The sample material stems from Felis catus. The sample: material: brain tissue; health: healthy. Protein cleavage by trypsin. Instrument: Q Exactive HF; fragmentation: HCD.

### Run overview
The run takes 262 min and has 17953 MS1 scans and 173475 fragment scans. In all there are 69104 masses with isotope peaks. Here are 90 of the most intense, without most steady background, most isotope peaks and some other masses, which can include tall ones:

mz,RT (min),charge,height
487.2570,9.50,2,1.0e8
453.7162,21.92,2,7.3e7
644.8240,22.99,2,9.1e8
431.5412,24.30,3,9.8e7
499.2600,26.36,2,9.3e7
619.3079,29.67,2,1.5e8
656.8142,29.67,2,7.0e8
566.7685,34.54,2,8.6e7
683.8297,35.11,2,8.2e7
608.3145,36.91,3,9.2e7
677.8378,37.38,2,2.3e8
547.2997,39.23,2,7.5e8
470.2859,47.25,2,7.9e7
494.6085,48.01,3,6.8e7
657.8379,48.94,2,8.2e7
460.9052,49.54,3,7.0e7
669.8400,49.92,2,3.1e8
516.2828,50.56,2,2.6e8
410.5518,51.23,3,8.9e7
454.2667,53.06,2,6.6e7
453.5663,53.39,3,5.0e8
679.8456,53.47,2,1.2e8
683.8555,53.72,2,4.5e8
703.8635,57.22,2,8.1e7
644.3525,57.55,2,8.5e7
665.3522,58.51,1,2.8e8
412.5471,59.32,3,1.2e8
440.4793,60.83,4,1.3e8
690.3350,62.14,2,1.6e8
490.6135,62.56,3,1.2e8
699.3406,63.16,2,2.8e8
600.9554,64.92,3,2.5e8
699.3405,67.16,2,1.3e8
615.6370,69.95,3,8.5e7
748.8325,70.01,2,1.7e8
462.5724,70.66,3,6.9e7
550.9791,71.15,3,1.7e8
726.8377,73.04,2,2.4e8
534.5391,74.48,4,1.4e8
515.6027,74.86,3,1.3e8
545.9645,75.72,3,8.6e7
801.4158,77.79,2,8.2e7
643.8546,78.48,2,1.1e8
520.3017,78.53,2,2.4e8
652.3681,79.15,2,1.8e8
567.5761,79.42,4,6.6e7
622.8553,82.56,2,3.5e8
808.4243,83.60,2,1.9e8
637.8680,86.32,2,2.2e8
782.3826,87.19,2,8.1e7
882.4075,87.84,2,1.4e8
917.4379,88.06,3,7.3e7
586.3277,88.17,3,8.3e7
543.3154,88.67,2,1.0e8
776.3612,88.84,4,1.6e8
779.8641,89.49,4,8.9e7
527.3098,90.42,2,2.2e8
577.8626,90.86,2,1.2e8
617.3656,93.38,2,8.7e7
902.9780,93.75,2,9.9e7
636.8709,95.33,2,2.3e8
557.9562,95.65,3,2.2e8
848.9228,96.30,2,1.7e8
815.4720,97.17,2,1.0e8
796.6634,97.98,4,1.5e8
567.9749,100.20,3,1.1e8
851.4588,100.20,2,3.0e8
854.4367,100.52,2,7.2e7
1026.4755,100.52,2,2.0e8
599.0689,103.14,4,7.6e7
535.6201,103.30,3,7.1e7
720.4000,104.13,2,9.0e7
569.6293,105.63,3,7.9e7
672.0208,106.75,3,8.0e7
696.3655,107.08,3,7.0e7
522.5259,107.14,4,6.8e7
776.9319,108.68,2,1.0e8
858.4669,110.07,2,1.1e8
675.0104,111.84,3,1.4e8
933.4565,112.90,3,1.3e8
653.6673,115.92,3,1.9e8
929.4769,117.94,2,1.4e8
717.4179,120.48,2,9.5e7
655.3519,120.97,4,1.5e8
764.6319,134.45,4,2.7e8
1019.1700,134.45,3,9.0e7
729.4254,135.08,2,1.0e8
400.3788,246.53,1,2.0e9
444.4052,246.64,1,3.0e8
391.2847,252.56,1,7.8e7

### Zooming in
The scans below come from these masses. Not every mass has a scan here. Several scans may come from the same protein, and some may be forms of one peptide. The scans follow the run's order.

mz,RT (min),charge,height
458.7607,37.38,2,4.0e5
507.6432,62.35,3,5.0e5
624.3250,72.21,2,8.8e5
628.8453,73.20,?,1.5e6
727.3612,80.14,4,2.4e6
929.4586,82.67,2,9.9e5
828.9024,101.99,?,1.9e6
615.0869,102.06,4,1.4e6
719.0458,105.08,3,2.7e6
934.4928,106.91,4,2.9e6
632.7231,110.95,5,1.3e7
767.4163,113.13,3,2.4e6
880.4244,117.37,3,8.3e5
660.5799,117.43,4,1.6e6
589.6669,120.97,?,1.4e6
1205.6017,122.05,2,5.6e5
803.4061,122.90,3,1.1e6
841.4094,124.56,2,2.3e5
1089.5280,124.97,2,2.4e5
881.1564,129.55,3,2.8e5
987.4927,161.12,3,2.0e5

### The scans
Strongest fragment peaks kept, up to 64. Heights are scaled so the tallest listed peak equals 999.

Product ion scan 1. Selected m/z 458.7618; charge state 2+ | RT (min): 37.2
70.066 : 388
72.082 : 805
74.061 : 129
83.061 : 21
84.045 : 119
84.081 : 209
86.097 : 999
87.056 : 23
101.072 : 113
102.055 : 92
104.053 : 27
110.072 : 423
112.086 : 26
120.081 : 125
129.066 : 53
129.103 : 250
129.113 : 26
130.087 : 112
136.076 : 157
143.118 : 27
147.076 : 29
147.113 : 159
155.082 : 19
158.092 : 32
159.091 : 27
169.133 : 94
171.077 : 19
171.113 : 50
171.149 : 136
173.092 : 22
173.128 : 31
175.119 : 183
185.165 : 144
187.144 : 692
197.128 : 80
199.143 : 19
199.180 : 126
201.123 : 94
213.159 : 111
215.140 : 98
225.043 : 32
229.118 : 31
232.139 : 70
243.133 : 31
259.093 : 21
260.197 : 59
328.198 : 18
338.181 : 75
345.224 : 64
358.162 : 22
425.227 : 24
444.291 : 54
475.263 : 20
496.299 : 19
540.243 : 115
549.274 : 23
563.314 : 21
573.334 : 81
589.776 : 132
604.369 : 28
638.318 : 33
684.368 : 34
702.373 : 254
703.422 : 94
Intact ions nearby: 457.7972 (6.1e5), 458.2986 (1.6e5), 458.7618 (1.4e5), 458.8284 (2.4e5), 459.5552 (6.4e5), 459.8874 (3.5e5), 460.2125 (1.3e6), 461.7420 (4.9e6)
Possible identities:
  TIEEVIGR, firm
From: Aldehyde dehydrogenase domain-containing protein (ALDH2, A0ABI8ADG5)
What each peak is: imm(V) 72.082, a1 74.061, imm(E-18) 84.045, imm(L/I) 86.097, imm(E) 102.055, imm(R-17) 112.086, imm(R) 129.113, internal IG-28 143.118, y1-17 158.092, internal IG 171.113, y1 175.119, internal VI-28 185.165, a2 187.144, b2-18 197.128, internal EV-28 201.123, internal VI 213.159, b2 215.140, internal EV 229.118, y2 232.139, internal IE 243.133, internal EE 259.093, y3-17 328.198, y3 345.224, internal EEV 358.162, y4 444.291, y5 573.334, y6-18 684.368, y6 702.373

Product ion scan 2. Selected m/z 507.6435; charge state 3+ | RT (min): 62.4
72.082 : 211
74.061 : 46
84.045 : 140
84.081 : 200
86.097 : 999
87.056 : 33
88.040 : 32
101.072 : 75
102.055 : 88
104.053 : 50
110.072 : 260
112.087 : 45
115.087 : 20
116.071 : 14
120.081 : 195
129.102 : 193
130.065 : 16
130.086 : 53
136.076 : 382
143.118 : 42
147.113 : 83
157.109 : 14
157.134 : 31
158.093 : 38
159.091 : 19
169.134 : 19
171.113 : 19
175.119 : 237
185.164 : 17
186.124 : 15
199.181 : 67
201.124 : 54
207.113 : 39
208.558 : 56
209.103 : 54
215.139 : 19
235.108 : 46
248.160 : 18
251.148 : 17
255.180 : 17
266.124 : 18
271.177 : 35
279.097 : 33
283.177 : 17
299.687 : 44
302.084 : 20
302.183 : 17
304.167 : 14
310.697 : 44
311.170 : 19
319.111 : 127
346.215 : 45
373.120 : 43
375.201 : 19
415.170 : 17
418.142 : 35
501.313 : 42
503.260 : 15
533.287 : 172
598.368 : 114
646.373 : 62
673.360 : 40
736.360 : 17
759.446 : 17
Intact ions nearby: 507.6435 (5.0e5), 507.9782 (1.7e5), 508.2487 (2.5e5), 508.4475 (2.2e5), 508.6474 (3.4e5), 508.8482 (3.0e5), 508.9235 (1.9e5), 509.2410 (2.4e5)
Possible identities:
  KLIHQAALLGGMIR, good
From: thioredoxin-disulfide reductase (NADPH) (TXNRD2, A0ABI7ZIH2)
What each peak is: imm(Q-17) 84.045, imm(K-17) 84.081, imm(L/I) 86.097, imm(Q) 101.072, imm(M) 104.053, imm(H) 110.072, imm(R-17) 112.087, y1-18 157.109, y1-17 158.093, b3-18^2 169.134, y1 175.119, y2-17 271.177, b5-17^2 302.183, b5^2 310.697, b6^2 346.215, y5 533.287, y6 646.373, y7 759.446

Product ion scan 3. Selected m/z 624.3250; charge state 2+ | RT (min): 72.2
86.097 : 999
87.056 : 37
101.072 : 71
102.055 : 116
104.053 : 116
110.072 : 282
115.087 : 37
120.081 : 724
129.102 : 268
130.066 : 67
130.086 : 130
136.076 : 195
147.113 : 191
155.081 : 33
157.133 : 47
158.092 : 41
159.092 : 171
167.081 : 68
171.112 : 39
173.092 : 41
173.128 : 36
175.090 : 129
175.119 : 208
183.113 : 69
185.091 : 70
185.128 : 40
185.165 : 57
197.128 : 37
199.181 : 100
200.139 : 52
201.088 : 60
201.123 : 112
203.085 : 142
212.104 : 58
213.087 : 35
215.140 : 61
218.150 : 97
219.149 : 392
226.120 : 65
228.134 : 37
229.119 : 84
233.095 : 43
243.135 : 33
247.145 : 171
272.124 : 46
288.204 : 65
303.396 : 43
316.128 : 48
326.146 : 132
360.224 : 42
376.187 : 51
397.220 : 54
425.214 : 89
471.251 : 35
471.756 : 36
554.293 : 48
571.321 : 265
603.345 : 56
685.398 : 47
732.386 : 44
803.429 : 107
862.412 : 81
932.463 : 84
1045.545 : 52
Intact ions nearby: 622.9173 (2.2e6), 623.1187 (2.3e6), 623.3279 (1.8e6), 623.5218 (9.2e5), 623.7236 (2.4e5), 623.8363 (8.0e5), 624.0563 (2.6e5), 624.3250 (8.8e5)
Possible identities:
  MALEAEVSELR, firm
From: Myosin heavy chain 14 (MYH14, A0ABI8A7B1)
What each peak is: imm(L/I) 86.097, imm(E) 102.055, imm(M) 104.053, y1-17 158.092, a2 175.090, y1 175.119, b2 203.085, y2 288.204, y5 603.345, y6 732.386, y7 803.429, y8 932.463, y9 1045.545

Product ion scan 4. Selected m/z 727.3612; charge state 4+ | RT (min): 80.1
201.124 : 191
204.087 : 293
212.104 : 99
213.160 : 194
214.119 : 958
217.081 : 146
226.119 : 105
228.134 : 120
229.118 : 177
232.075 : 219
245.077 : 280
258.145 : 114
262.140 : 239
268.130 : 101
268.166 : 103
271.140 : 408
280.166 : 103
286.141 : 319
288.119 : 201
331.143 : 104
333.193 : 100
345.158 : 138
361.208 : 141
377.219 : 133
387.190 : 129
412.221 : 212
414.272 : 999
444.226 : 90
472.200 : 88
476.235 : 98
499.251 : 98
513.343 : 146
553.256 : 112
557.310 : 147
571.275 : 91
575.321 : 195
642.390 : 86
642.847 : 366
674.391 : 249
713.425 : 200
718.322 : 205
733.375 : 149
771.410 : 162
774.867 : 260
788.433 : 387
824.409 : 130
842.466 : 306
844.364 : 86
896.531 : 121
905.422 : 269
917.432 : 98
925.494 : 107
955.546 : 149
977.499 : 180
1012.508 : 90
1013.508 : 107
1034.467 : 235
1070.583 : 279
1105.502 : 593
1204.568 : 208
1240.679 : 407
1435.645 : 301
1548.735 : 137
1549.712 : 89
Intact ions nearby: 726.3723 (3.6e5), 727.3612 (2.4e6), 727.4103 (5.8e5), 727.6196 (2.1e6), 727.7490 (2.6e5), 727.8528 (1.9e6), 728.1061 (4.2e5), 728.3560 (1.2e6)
Possible identities:
  KTFPTVNPSTGEVICQVAEGDKEDVDK, firm
From: Aldehyde dehydrogenase domain-containing protein (ALDH2, A0ABI8ADG5)
What each peak is: y2 262.140, internal PST-18 268.130, internal PST 286.141, internal TGE 288.119, internal CQV 331.143, internal ICQ 345.158, y3 361.208, b3 377.219, internal TGEV 387.190, internal PTVN 412.221, internal VICQ 444.226, y4 476.235, y10^2 553.256, b5-18 557.310, internal PSTGEV 571.275, b5 575.321, b6 674.391, y13^2 718.322, y6 733.375, b7-17 771.410, y14^2 774.867, b7 788.433, y15^2 824.409, y8 905.422, y17^2 917.432, y9 1034.467, y10 1105.502, y11 1204.568, y13 1435.645, y14 1548.735

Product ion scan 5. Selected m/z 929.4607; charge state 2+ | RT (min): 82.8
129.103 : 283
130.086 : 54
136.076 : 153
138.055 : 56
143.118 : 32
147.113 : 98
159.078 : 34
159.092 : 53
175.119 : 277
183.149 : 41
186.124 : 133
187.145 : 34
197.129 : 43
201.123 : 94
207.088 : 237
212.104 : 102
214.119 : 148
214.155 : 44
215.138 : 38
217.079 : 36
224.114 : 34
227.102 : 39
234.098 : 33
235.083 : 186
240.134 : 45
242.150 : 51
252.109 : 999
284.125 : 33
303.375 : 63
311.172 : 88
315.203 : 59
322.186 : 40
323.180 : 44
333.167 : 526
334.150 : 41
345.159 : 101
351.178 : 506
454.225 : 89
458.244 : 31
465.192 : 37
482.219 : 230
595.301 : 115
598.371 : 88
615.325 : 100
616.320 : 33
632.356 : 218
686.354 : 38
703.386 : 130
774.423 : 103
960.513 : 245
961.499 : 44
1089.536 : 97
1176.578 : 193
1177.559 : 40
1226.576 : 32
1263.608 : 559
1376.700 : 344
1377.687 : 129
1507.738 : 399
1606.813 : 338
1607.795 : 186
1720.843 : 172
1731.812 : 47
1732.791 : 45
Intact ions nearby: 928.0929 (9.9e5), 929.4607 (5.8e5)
Possible identities:
  HNVMISSEWAAPNVFR, firm
From: Methanethiol oxidase (SELENBP1, A0ABI7Z859)
What each peak is: imm(W) 159.092, y1 175.119, internal NV-28 186.124, internal IS 201.123, internal PN 212.104, internal NV 214.119, a2 224.114, b2-18 234.098, b2-17 235.083, internal AAP 240.134, b2 252.109, internal PNV 311.172, y2 322.186, a3 323.180, b3-18 333.167, b3-17 334.150, internal NVM 345.159, b3 351.178, a4 454.225, internal NVMI 458.244, b4-17 465.192, b4 482.219, b5 595.301, y5-17 615.325, y5 632.356, y6-17 686.354, y6 703.386, y7 774.423, y8 960.513, y9 1089.536, y10 1176.578, b11 1226.576, y11 1263.608, y12 1376.700, y13 1507.738, y14 1606.813, y15 1720.843

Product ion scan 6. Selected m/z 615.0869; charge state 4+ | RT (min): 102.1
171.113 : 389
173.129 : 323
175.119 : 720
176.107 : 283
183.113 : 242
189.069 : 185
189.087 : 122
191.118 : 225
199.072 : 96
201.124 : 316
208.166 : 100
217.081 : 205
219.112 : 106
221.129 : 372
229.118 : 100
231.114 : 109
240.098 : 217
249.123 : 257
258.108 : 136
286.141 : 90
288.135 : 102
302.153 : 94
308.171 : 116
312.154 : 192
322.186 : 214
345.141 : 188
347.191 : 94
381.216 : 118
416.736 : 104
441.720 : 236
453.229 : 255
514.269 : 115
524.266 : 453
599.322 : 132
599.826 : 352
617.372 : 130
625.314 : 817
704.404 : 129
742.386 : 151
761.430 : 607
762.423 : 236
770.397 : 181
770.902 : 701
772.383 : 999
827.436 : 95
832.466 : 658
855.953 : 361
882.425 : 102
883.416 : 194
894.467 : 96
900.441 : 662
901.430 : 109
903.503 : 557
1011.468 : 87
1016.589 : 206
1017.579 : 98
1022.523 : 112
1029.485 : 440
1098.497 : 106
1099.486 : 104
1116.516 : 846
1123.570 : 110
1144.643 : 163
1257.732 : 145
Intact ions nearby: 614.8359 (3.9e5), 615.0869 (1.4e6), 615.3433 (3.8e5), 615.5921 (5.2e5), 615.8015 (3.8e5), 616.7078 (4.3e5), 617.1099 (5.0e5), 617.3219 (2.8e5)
Possible identities:
  VAFTGSTEVGHLIQIAAGSSNLKR selected as M+1, good
From: Aldehyde dehydrogenase domain-containing protein (ALDH2, A0ABI8ADG5)
What each peak is: b2 171.113, y1 175.119, internal EVG 286.141, internal GHL 308.171, y7^2 381.216, y8^2 416.736, y5 617.372, y6 704.404, y7 761.430, y8 832.466, y9 903.503, y10 1016.589, y11 1144.643, y12 1257.732

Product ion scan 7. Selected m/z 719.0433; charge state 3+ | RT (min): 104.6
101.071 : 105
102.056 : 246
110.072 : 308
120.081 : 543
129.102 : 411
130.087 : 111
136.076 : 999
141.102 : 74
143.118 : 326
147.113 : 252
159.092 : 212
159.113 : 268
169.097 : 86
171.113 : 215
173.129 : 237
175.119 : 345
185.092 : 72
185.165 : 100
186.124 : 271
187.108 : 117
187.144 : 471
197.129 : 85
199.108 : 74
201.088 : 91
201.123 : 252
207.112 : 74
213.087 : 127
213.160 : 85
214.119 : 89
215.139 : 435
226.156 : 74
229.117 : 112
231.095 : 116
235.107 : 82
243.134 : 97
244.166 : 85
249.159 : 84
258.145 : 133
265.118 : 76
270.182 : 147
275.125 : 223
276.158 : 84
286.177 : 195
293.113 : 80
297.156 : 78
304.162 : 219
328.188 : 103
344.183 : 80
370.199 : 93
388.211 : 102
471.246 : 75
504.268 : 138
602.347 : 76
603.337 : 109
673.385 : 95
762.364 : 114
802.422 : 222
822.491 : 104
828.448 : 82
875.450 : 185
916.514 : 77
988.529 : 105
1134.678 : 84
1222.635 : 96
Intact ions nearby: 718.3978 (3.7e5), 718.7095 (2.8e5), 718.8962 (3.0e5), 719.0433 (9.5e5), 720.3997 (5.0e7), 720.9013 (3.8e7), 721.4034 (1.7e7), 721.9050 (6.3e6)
Possible identities: unknown

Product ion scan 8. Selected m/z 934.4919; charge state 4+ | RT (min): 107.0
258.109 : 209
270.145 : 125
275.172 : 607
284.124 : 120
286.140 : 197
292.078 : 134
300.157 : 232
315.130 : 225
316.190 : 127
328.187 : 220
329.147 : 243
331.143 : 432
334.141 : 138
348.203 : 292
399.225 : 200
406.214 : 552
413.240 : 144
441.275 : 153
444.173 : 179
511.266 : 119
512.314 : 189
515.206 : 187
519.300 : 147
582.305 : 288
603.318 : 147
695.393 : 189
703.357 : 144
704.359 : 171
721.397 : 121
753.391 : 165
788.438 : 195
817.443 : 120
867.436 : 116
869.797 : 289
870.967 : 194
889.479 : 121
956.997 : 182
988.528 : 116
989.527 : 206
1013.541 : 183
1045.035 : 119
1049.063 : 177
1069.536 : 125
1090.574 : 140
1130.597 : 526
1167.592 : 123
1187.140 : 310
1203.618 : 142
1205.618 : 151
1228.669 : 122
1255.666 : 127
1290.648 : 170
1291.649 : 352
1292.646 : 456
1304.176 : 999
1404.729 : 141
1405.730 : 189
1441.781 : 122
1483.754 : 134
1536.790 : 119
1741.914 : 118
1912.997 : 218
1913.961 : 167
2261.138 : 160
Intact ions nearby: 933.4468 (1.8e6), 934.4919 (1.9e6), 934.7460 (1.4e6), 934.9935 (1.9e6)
Possible identities:
  ILVDAQEATSVPHIYAIGDVAEGRPELTPTAIMAGK selected as M+1, fair
  ILVDAQ[Deamidated]EATSVPHIYAIGDVAEGRPELTPTAIMAGK, speculative
From: thioredoxin-disulfide reductase (NADPH) (TXNRD2, A0ABI7ZIH2)
What each peak is (first sequence): internal QE 258.109, internal PTA 270.145, y3 275.172, internal VDA 286.140, internal VAE 300.157, internal DAQ 315.130, internal LVD 328.187, internal AQE 329.147, internal PHI 348.203, internal LVDA 399.225, y4 406.214, internal LTPT 413.240, b4 441.275, internal DAQE 444.173, internal PHIY 511.266, b5 512.314, y5 519.300, internal PHIYA 582.305, internal PHIYAI 695.393, y14^2 721.397, y8 788.438, y25^3 869.797, y17^2 870.967, y9 889.479, y19^2 956.997, b19-18^2 988.528, y20^2 1013.541, y21^2 1049.063, y22^2 1130.597, y23^2 1187.140, y12 1228.669, y24^2 1255.666, y25^2 1304.176, y14 1441.781, y19 1912.997

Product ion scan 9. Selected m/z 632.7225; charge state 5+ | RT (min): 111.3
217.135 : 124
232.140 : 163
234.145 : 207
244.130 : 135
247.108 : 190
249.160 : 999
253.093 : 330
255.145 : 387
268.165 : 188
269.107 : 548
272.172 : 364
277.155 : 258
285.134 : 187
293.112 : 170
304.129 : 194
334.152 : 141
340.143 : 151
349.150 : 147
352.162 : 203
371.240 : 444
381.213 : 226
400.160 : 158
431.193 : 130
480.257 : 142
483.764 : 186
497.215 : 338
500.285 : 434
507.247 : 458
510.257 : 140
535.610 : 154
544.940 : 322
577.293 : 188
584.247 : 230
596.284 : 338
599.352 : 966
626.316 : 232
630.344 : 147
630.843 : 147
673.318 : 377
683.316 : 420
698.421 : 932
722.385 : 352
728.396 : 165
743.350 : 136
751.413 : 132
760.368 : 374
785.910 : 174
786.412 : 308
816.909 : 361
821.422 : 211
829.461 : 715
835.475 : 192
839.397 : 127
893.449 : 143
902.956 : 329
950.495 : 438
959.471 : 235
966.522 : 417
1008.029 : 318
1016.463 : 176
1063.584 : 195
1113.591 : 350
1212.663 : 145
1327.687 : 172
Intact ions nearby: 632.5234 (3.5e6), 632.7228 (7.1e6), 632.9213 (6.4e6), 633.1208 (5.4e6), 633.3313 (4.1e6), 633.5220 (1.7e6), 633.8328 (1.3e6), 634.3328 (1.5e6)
Possible identities:
  MHAAYVRPGGVHQDLPLGLMDDIYEFSK, good
From: NADH dehydrogenase [ubiquinone] iron-sulfur protein 2, mitochondrial (NDUFS2, A0ABI7XYQ6)
What each peak is: y2 234.145, internal PLG 268.165, b2 269.107, b3 340.143, y3 381.213, b14^3 507.247, y4 510.257, b15^3 544.940, b16^3 577.293, b6 673.318, b14^2 760.368, y6 786.412, b15^2 816.909, b18^2 950.495, y8 1016.463

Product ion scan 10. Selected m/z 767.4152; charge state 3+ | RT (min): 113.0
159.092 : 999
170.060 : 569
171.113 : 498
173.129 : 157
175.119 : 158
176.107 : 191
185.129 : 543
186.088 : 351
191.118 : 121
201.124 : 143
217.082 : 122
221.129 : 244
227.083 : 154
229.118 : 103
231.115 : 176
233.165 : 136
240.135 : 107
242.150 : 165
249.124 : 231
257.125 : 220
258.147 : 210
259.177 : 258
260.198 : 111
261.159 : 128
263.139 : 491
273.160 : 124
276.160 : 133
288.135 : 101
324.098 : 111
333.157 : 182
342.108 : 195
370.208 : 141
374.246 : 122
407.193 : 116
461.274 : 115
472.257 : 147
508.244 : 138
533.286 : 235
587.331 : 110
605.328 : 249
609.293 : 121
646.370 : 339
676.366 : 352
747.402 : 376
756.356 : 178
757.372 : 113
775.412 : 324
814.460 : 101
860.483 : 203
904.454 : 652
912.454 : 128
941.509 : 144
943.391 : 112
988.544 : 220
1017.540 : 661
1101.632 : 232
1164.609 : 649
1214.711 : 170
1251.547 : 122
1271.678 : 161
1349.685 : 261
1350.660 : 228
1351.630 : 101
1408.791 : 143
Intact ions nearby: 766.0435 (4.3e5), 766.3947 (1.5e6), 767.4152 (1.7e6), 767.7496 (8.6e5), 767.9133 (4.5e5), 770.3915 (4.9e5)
Possible identities:
  VAFTGSTEVGHLIQIAAGSSNLK, firm
From: Aldehyde dehydrogenase domain-containing protein (ALDH2, A0ABI8ADG5)
What each peak is: b2 171.113, y2 260.198, y3 374.246, y4 461.274, y6 605.328, y7 676.366, y8 747.402, y9 860.483, y19^2 941.509, y10 988.544, y11 1101.632, y12 1214.711, y14 1408.791
Probably mixed in: LAGQFLEELRNPF (2+, m/z 767.41): b2 185.129, b3 242.150, y2 263.139, b4 370.208, y4 533.286, y5 646.370, y6 775.412, y7 904.454, y8 1017.540, y9 1164.609, b11 1271.678, y11 1349.685

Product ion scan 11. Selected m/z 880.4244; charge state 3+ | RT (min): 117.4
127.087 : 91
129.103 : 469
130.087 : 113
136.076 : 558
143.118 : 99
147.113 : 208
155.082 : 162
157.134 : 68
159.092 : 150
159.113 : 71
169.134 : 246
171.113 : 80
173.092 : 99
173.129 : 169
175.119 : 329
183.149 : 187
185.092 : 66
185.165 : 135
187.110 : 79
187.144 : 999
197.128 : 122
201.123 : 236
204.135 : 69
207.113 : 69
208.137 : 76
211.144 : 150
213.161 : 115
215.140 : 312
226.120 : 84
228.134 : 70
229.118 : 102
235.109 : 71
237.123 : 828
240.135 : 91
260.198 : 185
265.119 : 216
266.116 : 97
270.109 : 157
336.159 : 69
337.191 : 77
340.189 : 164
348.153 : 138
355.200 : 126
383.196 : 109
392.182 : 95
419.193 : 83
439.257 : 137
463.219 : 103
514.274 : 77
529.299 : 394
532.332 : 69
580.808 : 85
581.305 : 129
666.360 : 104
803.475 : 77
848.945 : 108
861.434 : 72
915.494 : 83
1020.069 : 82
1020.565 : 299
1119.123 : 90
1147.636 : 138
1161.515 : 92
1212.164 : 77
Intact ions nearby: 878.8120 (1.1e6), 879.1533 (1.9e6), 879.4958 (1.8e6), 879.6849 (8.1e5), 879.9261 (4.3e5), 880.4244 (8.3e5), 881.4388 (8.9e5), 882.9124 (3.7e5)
Possible identities:
  TYTAYLDLEKDFADEVVHPGDLK, tentative
From: Tyrosine--tRNA ligase (YARS1, A0ABI8AN20), if the peptide is right
What each peak is: y1-18 129.103, y1-17 130.087, imm(Y) 136.076, y1 147.113, a2 237.123, y2 260.198, b2 265.119, internal PGD 270.109, internal YTA 336.159, b3-18 348.153, internal PGDL 383.196, internal YLD 392.182, b4-18 419.193, internal AYLD 463.219, y5 529.299, y11-18^2 581.305, y6 666.360

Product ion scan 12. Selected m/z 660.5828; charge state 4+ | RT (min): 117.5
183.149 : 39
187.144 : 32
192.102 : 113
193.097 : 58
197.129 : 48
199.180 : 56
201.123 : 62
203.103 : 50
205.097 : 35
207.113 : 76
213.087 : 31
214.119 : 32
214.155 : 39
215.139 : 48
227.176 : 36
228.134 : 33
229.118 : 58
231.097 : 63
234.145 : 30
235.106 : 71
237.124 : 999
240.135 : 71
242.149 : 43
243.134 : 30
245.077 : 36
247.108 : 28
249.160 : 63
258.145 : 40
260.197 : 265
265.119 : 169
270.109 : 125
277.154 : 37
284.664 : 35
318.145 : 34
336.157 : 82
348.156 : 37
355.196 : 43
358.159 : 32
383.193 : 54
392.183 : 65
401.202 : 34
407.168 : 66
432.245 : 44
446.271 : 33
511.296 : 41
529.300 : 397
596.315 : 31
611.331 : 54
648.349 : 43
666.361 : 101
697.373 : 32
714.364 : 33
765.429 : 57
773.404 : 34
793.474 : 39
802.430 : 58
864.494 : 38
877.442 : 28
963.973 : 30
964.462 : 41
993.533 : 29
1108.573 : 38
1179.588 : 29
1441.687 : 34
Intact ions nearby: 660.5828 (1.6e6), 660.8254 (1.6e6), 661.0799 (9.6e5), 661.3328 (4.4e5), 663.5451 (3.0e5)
Possible identities:
  TYTAYLDLEKDFADEVVHPGDLK, firm
From: Tyrosine--tRNA ligase (YARS1, A0ABI8AN20)
What each peak is: internal LD-28 201.123, internal AY-28 207.113, internal LE-28 215.139, internal LD 229.118, internal AY 235.106, a2 237.124, internal EK-18 240.135, internal LE 243.134, internal DE 245.077, b2-18 247.108, internal YL-28 249.160, internal EK 258.145, y2 260.197, b2 265.119, internal PGD 270.109, internal YL 277.154, internal YTA-18 318.145, internal YTA 336.157, b3-18 348.156, internal DLE 358.159, internal PGDL 383.193, internal YLD 392.183, internal HPGD 407.168, y4 432.245, y5-18 511.296, y5 529.300, y6-18 648.349, y6 666.361, y7 765.429, y8 864.494, y17^2 963.973, y9 993.533, y10 1108.573, y11 1179.588, y13 1441.687

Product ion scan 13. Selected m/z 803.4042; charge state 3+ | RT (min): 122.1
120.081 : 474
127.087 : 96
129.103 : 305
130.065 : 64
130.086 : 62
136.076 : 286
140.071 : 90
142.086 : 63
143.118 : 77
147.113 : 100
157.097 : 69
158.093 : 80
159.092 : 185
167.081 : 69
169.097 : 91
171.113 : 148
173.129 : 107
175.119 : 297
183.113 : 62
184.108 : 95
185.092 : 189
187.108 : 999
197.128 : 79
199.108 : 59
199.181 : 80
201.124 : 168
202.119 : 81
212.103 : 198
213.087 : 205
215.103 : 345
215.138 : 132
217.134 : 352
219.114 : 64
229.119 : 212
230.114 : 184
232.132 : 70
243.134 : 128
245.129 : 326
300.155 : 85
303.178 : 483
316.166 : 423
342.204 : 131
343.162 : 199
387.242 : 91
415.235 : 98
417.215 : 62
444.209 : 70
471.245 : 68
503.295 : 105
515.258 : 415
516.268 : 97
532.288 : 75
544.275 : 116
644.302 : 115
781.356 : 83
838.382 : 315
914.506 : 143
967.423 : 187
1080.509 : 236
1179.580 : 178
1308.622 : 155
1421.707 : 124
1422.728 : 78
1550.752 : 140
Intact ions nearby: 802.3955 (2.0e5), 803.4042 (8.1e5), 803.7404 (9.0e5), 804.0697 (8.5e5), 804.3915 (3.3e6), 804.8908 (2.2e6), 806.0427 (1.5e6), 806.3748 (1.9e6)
Possible identities:
  DVQTPFAVELEVLEGHEPDAGR, firm
From: Acyl-CoA thioesterase 2 (LOC101092274, A0ABI8A1C5)
What each peak is: imm(F) 120.081, internal AV-28 143.118, y1-17 158.093, internal AV 171.113, y1 175.119, internal PD-28 185.092, a2 187.108, internal TP 199.108, internal VE-28 201.124, internal QT-28 202.119, internal QT-18 212.103, internal PD 213.087, b2 215.103, internal EL-28 215.138, internal PF-28 217.134, internal FA 219.114, internal VE 229.119, internal QT 230.114, internal EL 243.134, internal PF 245.129, internal AVE 300.155, y3 303.178, internal PFA 316.166, internal VEL 342.204, b3 343.162, internal PFAV 415.235, internal TPFA 417.215, b4 444.209, internal VELE 471.245, y5 515.258, internal PFAVE 544.275, y6 644.302, y7 781.356, y8 838.382, y9 967.423, y10 1080.509, y11 1179.580, y12 1308.622, y13 1421.707, y14 1550.752

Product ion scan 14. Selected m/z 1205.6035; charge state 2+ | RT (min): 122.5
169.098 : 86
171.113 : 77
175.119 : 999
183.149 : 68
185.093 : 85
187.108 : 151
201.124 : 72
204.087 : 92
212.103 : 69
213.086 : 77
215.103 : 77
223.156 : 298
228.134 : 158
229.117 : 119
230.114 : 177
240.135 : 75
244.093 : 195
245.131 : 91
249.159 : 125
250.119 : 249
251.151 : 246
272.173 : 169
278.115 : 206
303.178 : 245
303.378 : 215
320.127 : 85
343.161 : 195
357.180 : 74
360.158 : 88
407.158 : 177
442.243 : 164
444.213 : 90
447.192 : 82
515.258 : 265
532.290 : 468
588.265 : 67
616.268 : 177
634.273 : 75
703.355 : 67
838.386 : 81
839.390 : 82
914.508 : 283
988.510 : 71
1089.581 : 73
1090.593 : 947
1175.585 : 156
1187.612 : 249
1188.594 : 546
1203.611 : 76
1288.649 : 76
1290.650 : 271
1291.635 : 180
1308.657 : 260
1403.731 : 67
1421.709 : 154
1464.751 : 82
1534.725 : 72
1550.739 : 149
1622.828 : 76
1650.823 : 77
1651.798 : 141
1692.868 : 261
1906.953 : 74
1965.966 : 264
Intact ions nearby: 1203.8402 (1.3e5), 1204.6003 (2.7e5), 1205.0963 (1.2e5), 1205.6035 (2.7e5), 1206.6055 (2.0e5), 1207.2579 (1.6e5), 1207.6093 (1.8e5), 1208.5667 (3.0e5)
Possible identities:
  DVQTPFAVELEVLEGHEPDAGR selected as M+2, good
From: Acyl-CoA thioesterase 2 (LOC101092274, A0ABI8A1C5)
What each peak is: y1 175.119, a2 187.108, b2 215.103, internal DAG 244.093, y3 303.178, b3 343.161, b4 444.213, y5 515.258, y8 838.386, y8 iso1 839.390, y13 1421.709, y14 1550.739

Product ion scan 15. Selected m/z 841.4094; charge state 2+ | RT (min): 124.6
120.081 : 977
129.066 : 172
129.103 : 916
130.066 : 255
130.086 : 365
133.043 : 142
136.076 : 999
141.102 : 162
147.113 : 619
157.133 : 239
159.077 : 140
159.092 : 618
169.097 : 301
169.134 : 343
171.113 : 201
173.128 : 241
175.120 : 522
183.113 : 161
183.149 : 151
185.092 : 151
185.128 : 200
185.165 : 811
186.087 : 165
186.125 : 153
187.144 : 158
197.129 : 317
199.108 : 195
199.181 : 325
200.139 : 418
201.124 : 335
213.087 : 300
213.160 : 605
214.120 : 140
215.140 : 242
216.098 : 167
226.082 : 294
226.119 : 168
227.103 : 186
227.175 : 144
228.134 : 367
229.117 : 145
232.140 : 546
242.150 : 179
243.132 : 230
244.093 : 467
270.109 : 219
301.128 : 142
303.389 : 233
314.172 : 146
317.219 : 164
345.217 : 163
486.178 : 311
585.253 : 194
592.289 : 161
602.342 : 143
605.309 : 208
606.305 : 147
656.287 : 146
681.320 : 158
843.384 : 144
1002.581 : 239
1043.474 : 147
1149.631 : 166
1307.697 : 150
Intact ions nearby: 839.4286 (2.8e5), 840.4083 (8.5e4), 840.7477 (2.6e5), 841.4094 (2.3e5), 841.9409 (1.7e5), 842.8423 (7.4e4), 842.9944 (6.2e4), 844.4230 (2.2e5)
Possible identities:
  ENMGTFSTVLWAIGR, good
From: thioredoxin-disulfide reductase (NADPH) (TXNRD2, A0ABI7ZIH2)
What each peak is: imm(F) 120.081, imm(W) 159.092, y1 175.120, a2 216.098, b2-18 226.082, y2 232.140, internal AIG 242.150, b2 244.093, y5 602.342, y9 1002.581, y10 1149.631, y12 1307.697

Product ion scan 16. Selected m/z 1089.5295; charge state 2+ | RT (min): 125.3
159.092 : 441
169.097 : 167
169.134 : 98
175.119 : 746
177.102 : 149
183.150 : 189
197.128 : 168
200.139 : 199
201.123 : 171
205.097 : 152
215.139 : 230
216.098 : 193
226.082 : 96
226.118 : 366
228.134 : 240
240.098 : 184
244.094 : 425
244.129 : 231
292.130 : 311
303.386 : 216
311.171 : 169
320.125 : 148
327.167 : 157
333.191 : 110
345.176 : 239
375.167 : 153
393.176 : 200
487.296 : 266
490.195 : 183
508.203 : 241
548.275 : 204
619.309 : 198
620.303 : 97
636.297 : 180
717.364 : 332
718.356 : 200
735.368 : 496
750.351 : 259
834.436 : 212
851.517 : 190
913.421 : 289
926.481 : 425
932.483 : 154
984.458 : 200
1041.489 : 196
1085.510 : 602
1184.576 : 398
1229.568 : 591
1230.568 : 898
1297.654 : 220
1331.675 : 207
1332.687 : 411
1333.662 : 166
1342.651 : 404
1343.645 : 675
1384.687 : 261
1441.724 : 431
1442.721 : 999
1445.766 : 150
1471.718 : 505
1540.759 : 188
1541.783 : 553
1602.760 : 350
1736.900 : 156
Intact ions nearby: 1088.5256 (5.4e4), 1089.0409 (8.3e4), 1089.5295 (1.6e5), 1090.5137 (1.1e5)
Possible identities:
  GFDQQMSSLVTAYMASQGTR, good
From: thioredoxin-disulfide reductase (NADPH) (TXNRD2, A0ABI7ZIH2)
What each peak is: y1 175.119, a2 177.102, b2 205.097, a3 292.130, b3 320.125, y3 333.191, y5 548.275, y6 619.309, y7 750.351, y8 913.421, y9 984.458, y10 1085.510, y11 1184.576, y12 1297.654, y13 1384.687, y14 1471.718, y15 1602.760

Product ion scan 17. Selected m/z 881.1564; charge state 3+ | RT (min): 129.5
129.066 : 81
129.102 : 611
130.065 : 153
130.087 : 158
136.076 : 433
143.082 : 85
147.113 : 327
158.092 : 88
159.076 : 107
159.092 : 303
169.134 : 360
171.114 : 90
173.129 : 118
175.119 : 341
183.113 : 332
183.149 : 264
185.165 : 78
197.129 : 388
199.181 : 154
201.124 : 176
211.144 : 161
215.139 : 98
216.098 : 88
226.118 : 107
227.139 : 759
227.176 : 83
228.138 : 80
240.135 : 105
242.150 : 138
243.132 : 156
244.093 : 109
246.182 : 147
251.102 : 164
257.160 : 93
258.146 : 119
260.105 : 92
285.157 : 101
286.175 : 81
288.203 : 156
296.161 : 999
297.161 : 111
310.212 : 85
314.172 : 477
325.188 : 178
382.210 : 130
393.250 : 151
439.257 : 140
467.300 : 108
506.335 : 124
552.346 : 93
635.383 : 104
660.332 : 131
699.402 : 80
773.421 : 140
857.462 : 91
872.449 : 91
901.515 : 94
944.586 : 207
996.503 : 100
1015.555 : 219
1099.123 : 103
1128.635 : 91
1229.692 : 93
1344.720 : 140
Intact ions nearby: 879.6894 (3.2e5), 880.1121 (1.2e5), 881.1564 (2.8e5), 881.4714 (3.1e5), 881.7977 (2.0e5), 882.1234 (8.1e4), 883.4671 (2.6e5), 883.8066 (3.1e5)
Possible identities:
  [Acetyl]-ALSMPLNGLKEEDKEPVIELFVK, good
From: Chloride intracellular channel protein (CLIC4, A0ABI8AD37)
What each peak is: y1-18 129.102, y1-17 130.087, y1 147.113, y3^2 197.129, b2 227.139, y2 246.182, internal LNG 285.157, a3 286.175, b3-18 296.161, internal PVI 310.212, b3 314.172, internal PLN 325.188, internal PLNG 382.210, y3 393.250, internal EPVI 439.257, y4 506.335, y5 635.383, y8 944.586

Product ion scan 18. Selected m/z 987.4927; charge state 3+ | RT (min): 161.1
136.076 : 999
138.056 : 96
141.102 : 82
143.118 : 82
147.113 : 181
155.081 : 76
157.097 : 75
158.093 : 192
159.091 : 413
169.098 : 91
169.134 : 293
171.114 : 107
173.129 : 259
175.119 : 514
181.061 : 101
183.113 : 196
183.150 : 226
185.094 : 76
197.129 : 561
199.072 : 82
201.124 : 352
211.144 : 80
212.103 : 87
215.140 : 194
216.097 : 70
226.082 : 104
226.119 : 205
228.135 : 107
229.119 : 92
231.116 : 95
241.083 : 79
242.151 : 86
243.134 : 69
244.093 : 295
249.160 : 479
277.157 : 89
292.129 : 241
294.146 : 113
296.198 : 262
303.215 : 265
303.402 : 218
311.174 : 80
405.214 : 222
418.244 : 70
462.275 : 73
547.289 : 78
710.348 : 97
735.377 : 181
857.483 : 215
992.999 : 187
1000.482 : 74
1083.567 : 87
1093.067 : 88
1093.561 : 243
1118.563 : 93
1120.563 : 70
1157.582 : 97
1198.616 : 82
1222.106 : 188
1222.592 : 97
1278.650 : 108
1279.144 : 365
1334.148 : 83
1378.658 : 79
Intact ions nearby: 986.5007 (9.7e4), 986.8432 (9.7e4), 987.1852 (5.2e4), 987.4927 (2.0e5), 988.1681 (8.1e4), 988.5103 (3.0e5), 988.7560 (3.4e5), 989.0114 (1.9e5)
Possible identities:
  IYQLEESLSSILDRDDIFIYEVSGR, firm
From: Ubiquitin carboxyl-terminal hydrolase (USP11, A0ABI7W8L7)
What each peak is: imm(Y) 136.076, y1-17 158.093, y1 175.119, a2 249.160, b2 277.157, b3 405.214, y4 418.244, y5 547.289, y6 710.348, y12^2 735.377, y17^2 992.999, y19^2 1093.067, y20^2 1157.582, y10 1198.616, y21^2 1222.106, y22^2 1278.650, y23-17^2 1334.148

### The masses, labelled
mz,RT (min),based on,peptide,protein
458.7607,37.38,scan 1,TIEEVIGR,ALDH2
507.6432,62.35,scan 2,KLIHQAALLGGMIR,TXNRD2
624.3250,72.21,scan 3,MALEAEVSELR,MYH14
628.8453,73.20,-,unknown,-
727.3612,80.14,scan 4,KTFPTVNPSTGEVICQVAEGDKEDVDK,ALDH2
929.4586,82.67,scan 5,HNVMISSEWAAPNVFR,SELENBP1
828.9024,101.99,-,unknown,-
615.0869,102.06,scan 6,VAFTGSTEVGHLIQIAAGSSNLKR selected as M+1,ALDH2
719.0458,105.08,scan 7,unknown,-
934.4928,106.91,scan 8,ILVDAQEATSVPHIYAIGDVAEGRPELTPTAIMAGK selected as M+1 (uncertain),TXNRD2
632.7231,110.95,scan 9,MHAAYVRPGGVHQDLPLGLMDDIYEFSK,NDUFS2
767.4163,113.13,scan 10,VAFTGSTEVGHLIQIAAGSSNLK,ALDH2
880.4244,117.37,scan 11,TYTAYLDLEKDFADEVVHPGDLK (uncertain),"YARS1, if the peptide is right"
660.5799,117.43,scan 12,TYTAYLDLEKDFADEVVHPGDLK,YARS1
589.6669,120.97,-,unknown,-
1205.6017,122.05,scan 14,DVQTPFAVELEVLEGHEPDAGR selected as M+2,Acyl-CoA thioesterase 2 (A0ABI8A1C5)
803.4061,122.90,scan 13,DVQTPFAVELEVLEGHEPDAGR,Acyl-CoA thioesterase 2 (A0ABI8A1C5)
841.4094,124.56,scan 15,ENMGTFSTVLWAIGR,TXNRD2
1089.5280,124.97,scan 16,GFDQQMSSLVTAYMASQGTR,TXNRD2
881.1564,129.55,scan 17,[Acetyl]-ALSMPLNGLKEEDKEPVIELFVK,CLIC4
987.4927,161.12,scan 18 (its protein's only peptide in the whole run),IYQLEESLSSILDRDDIFIYEVSGR,USP11 (rests on one peptide)

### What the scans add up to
- Scans 1, 4, 6 and 10: 4 peptides of Aldehyde dehydrogenase domain-containing protein (ALDH2, A0ABI8ADG5). These scans cover residues 52-78, 258-281 and 429-436 of its 596 residues.
- Scans 2, 8, 15 and 16: 4 peptides of thioredoxin-disulfide reductase (NADPH) (TXNRD2, A0ABI7ZIH2). These scans cover residues 97-110, 257-276, 306-320 and 343-378 of its 504 residues.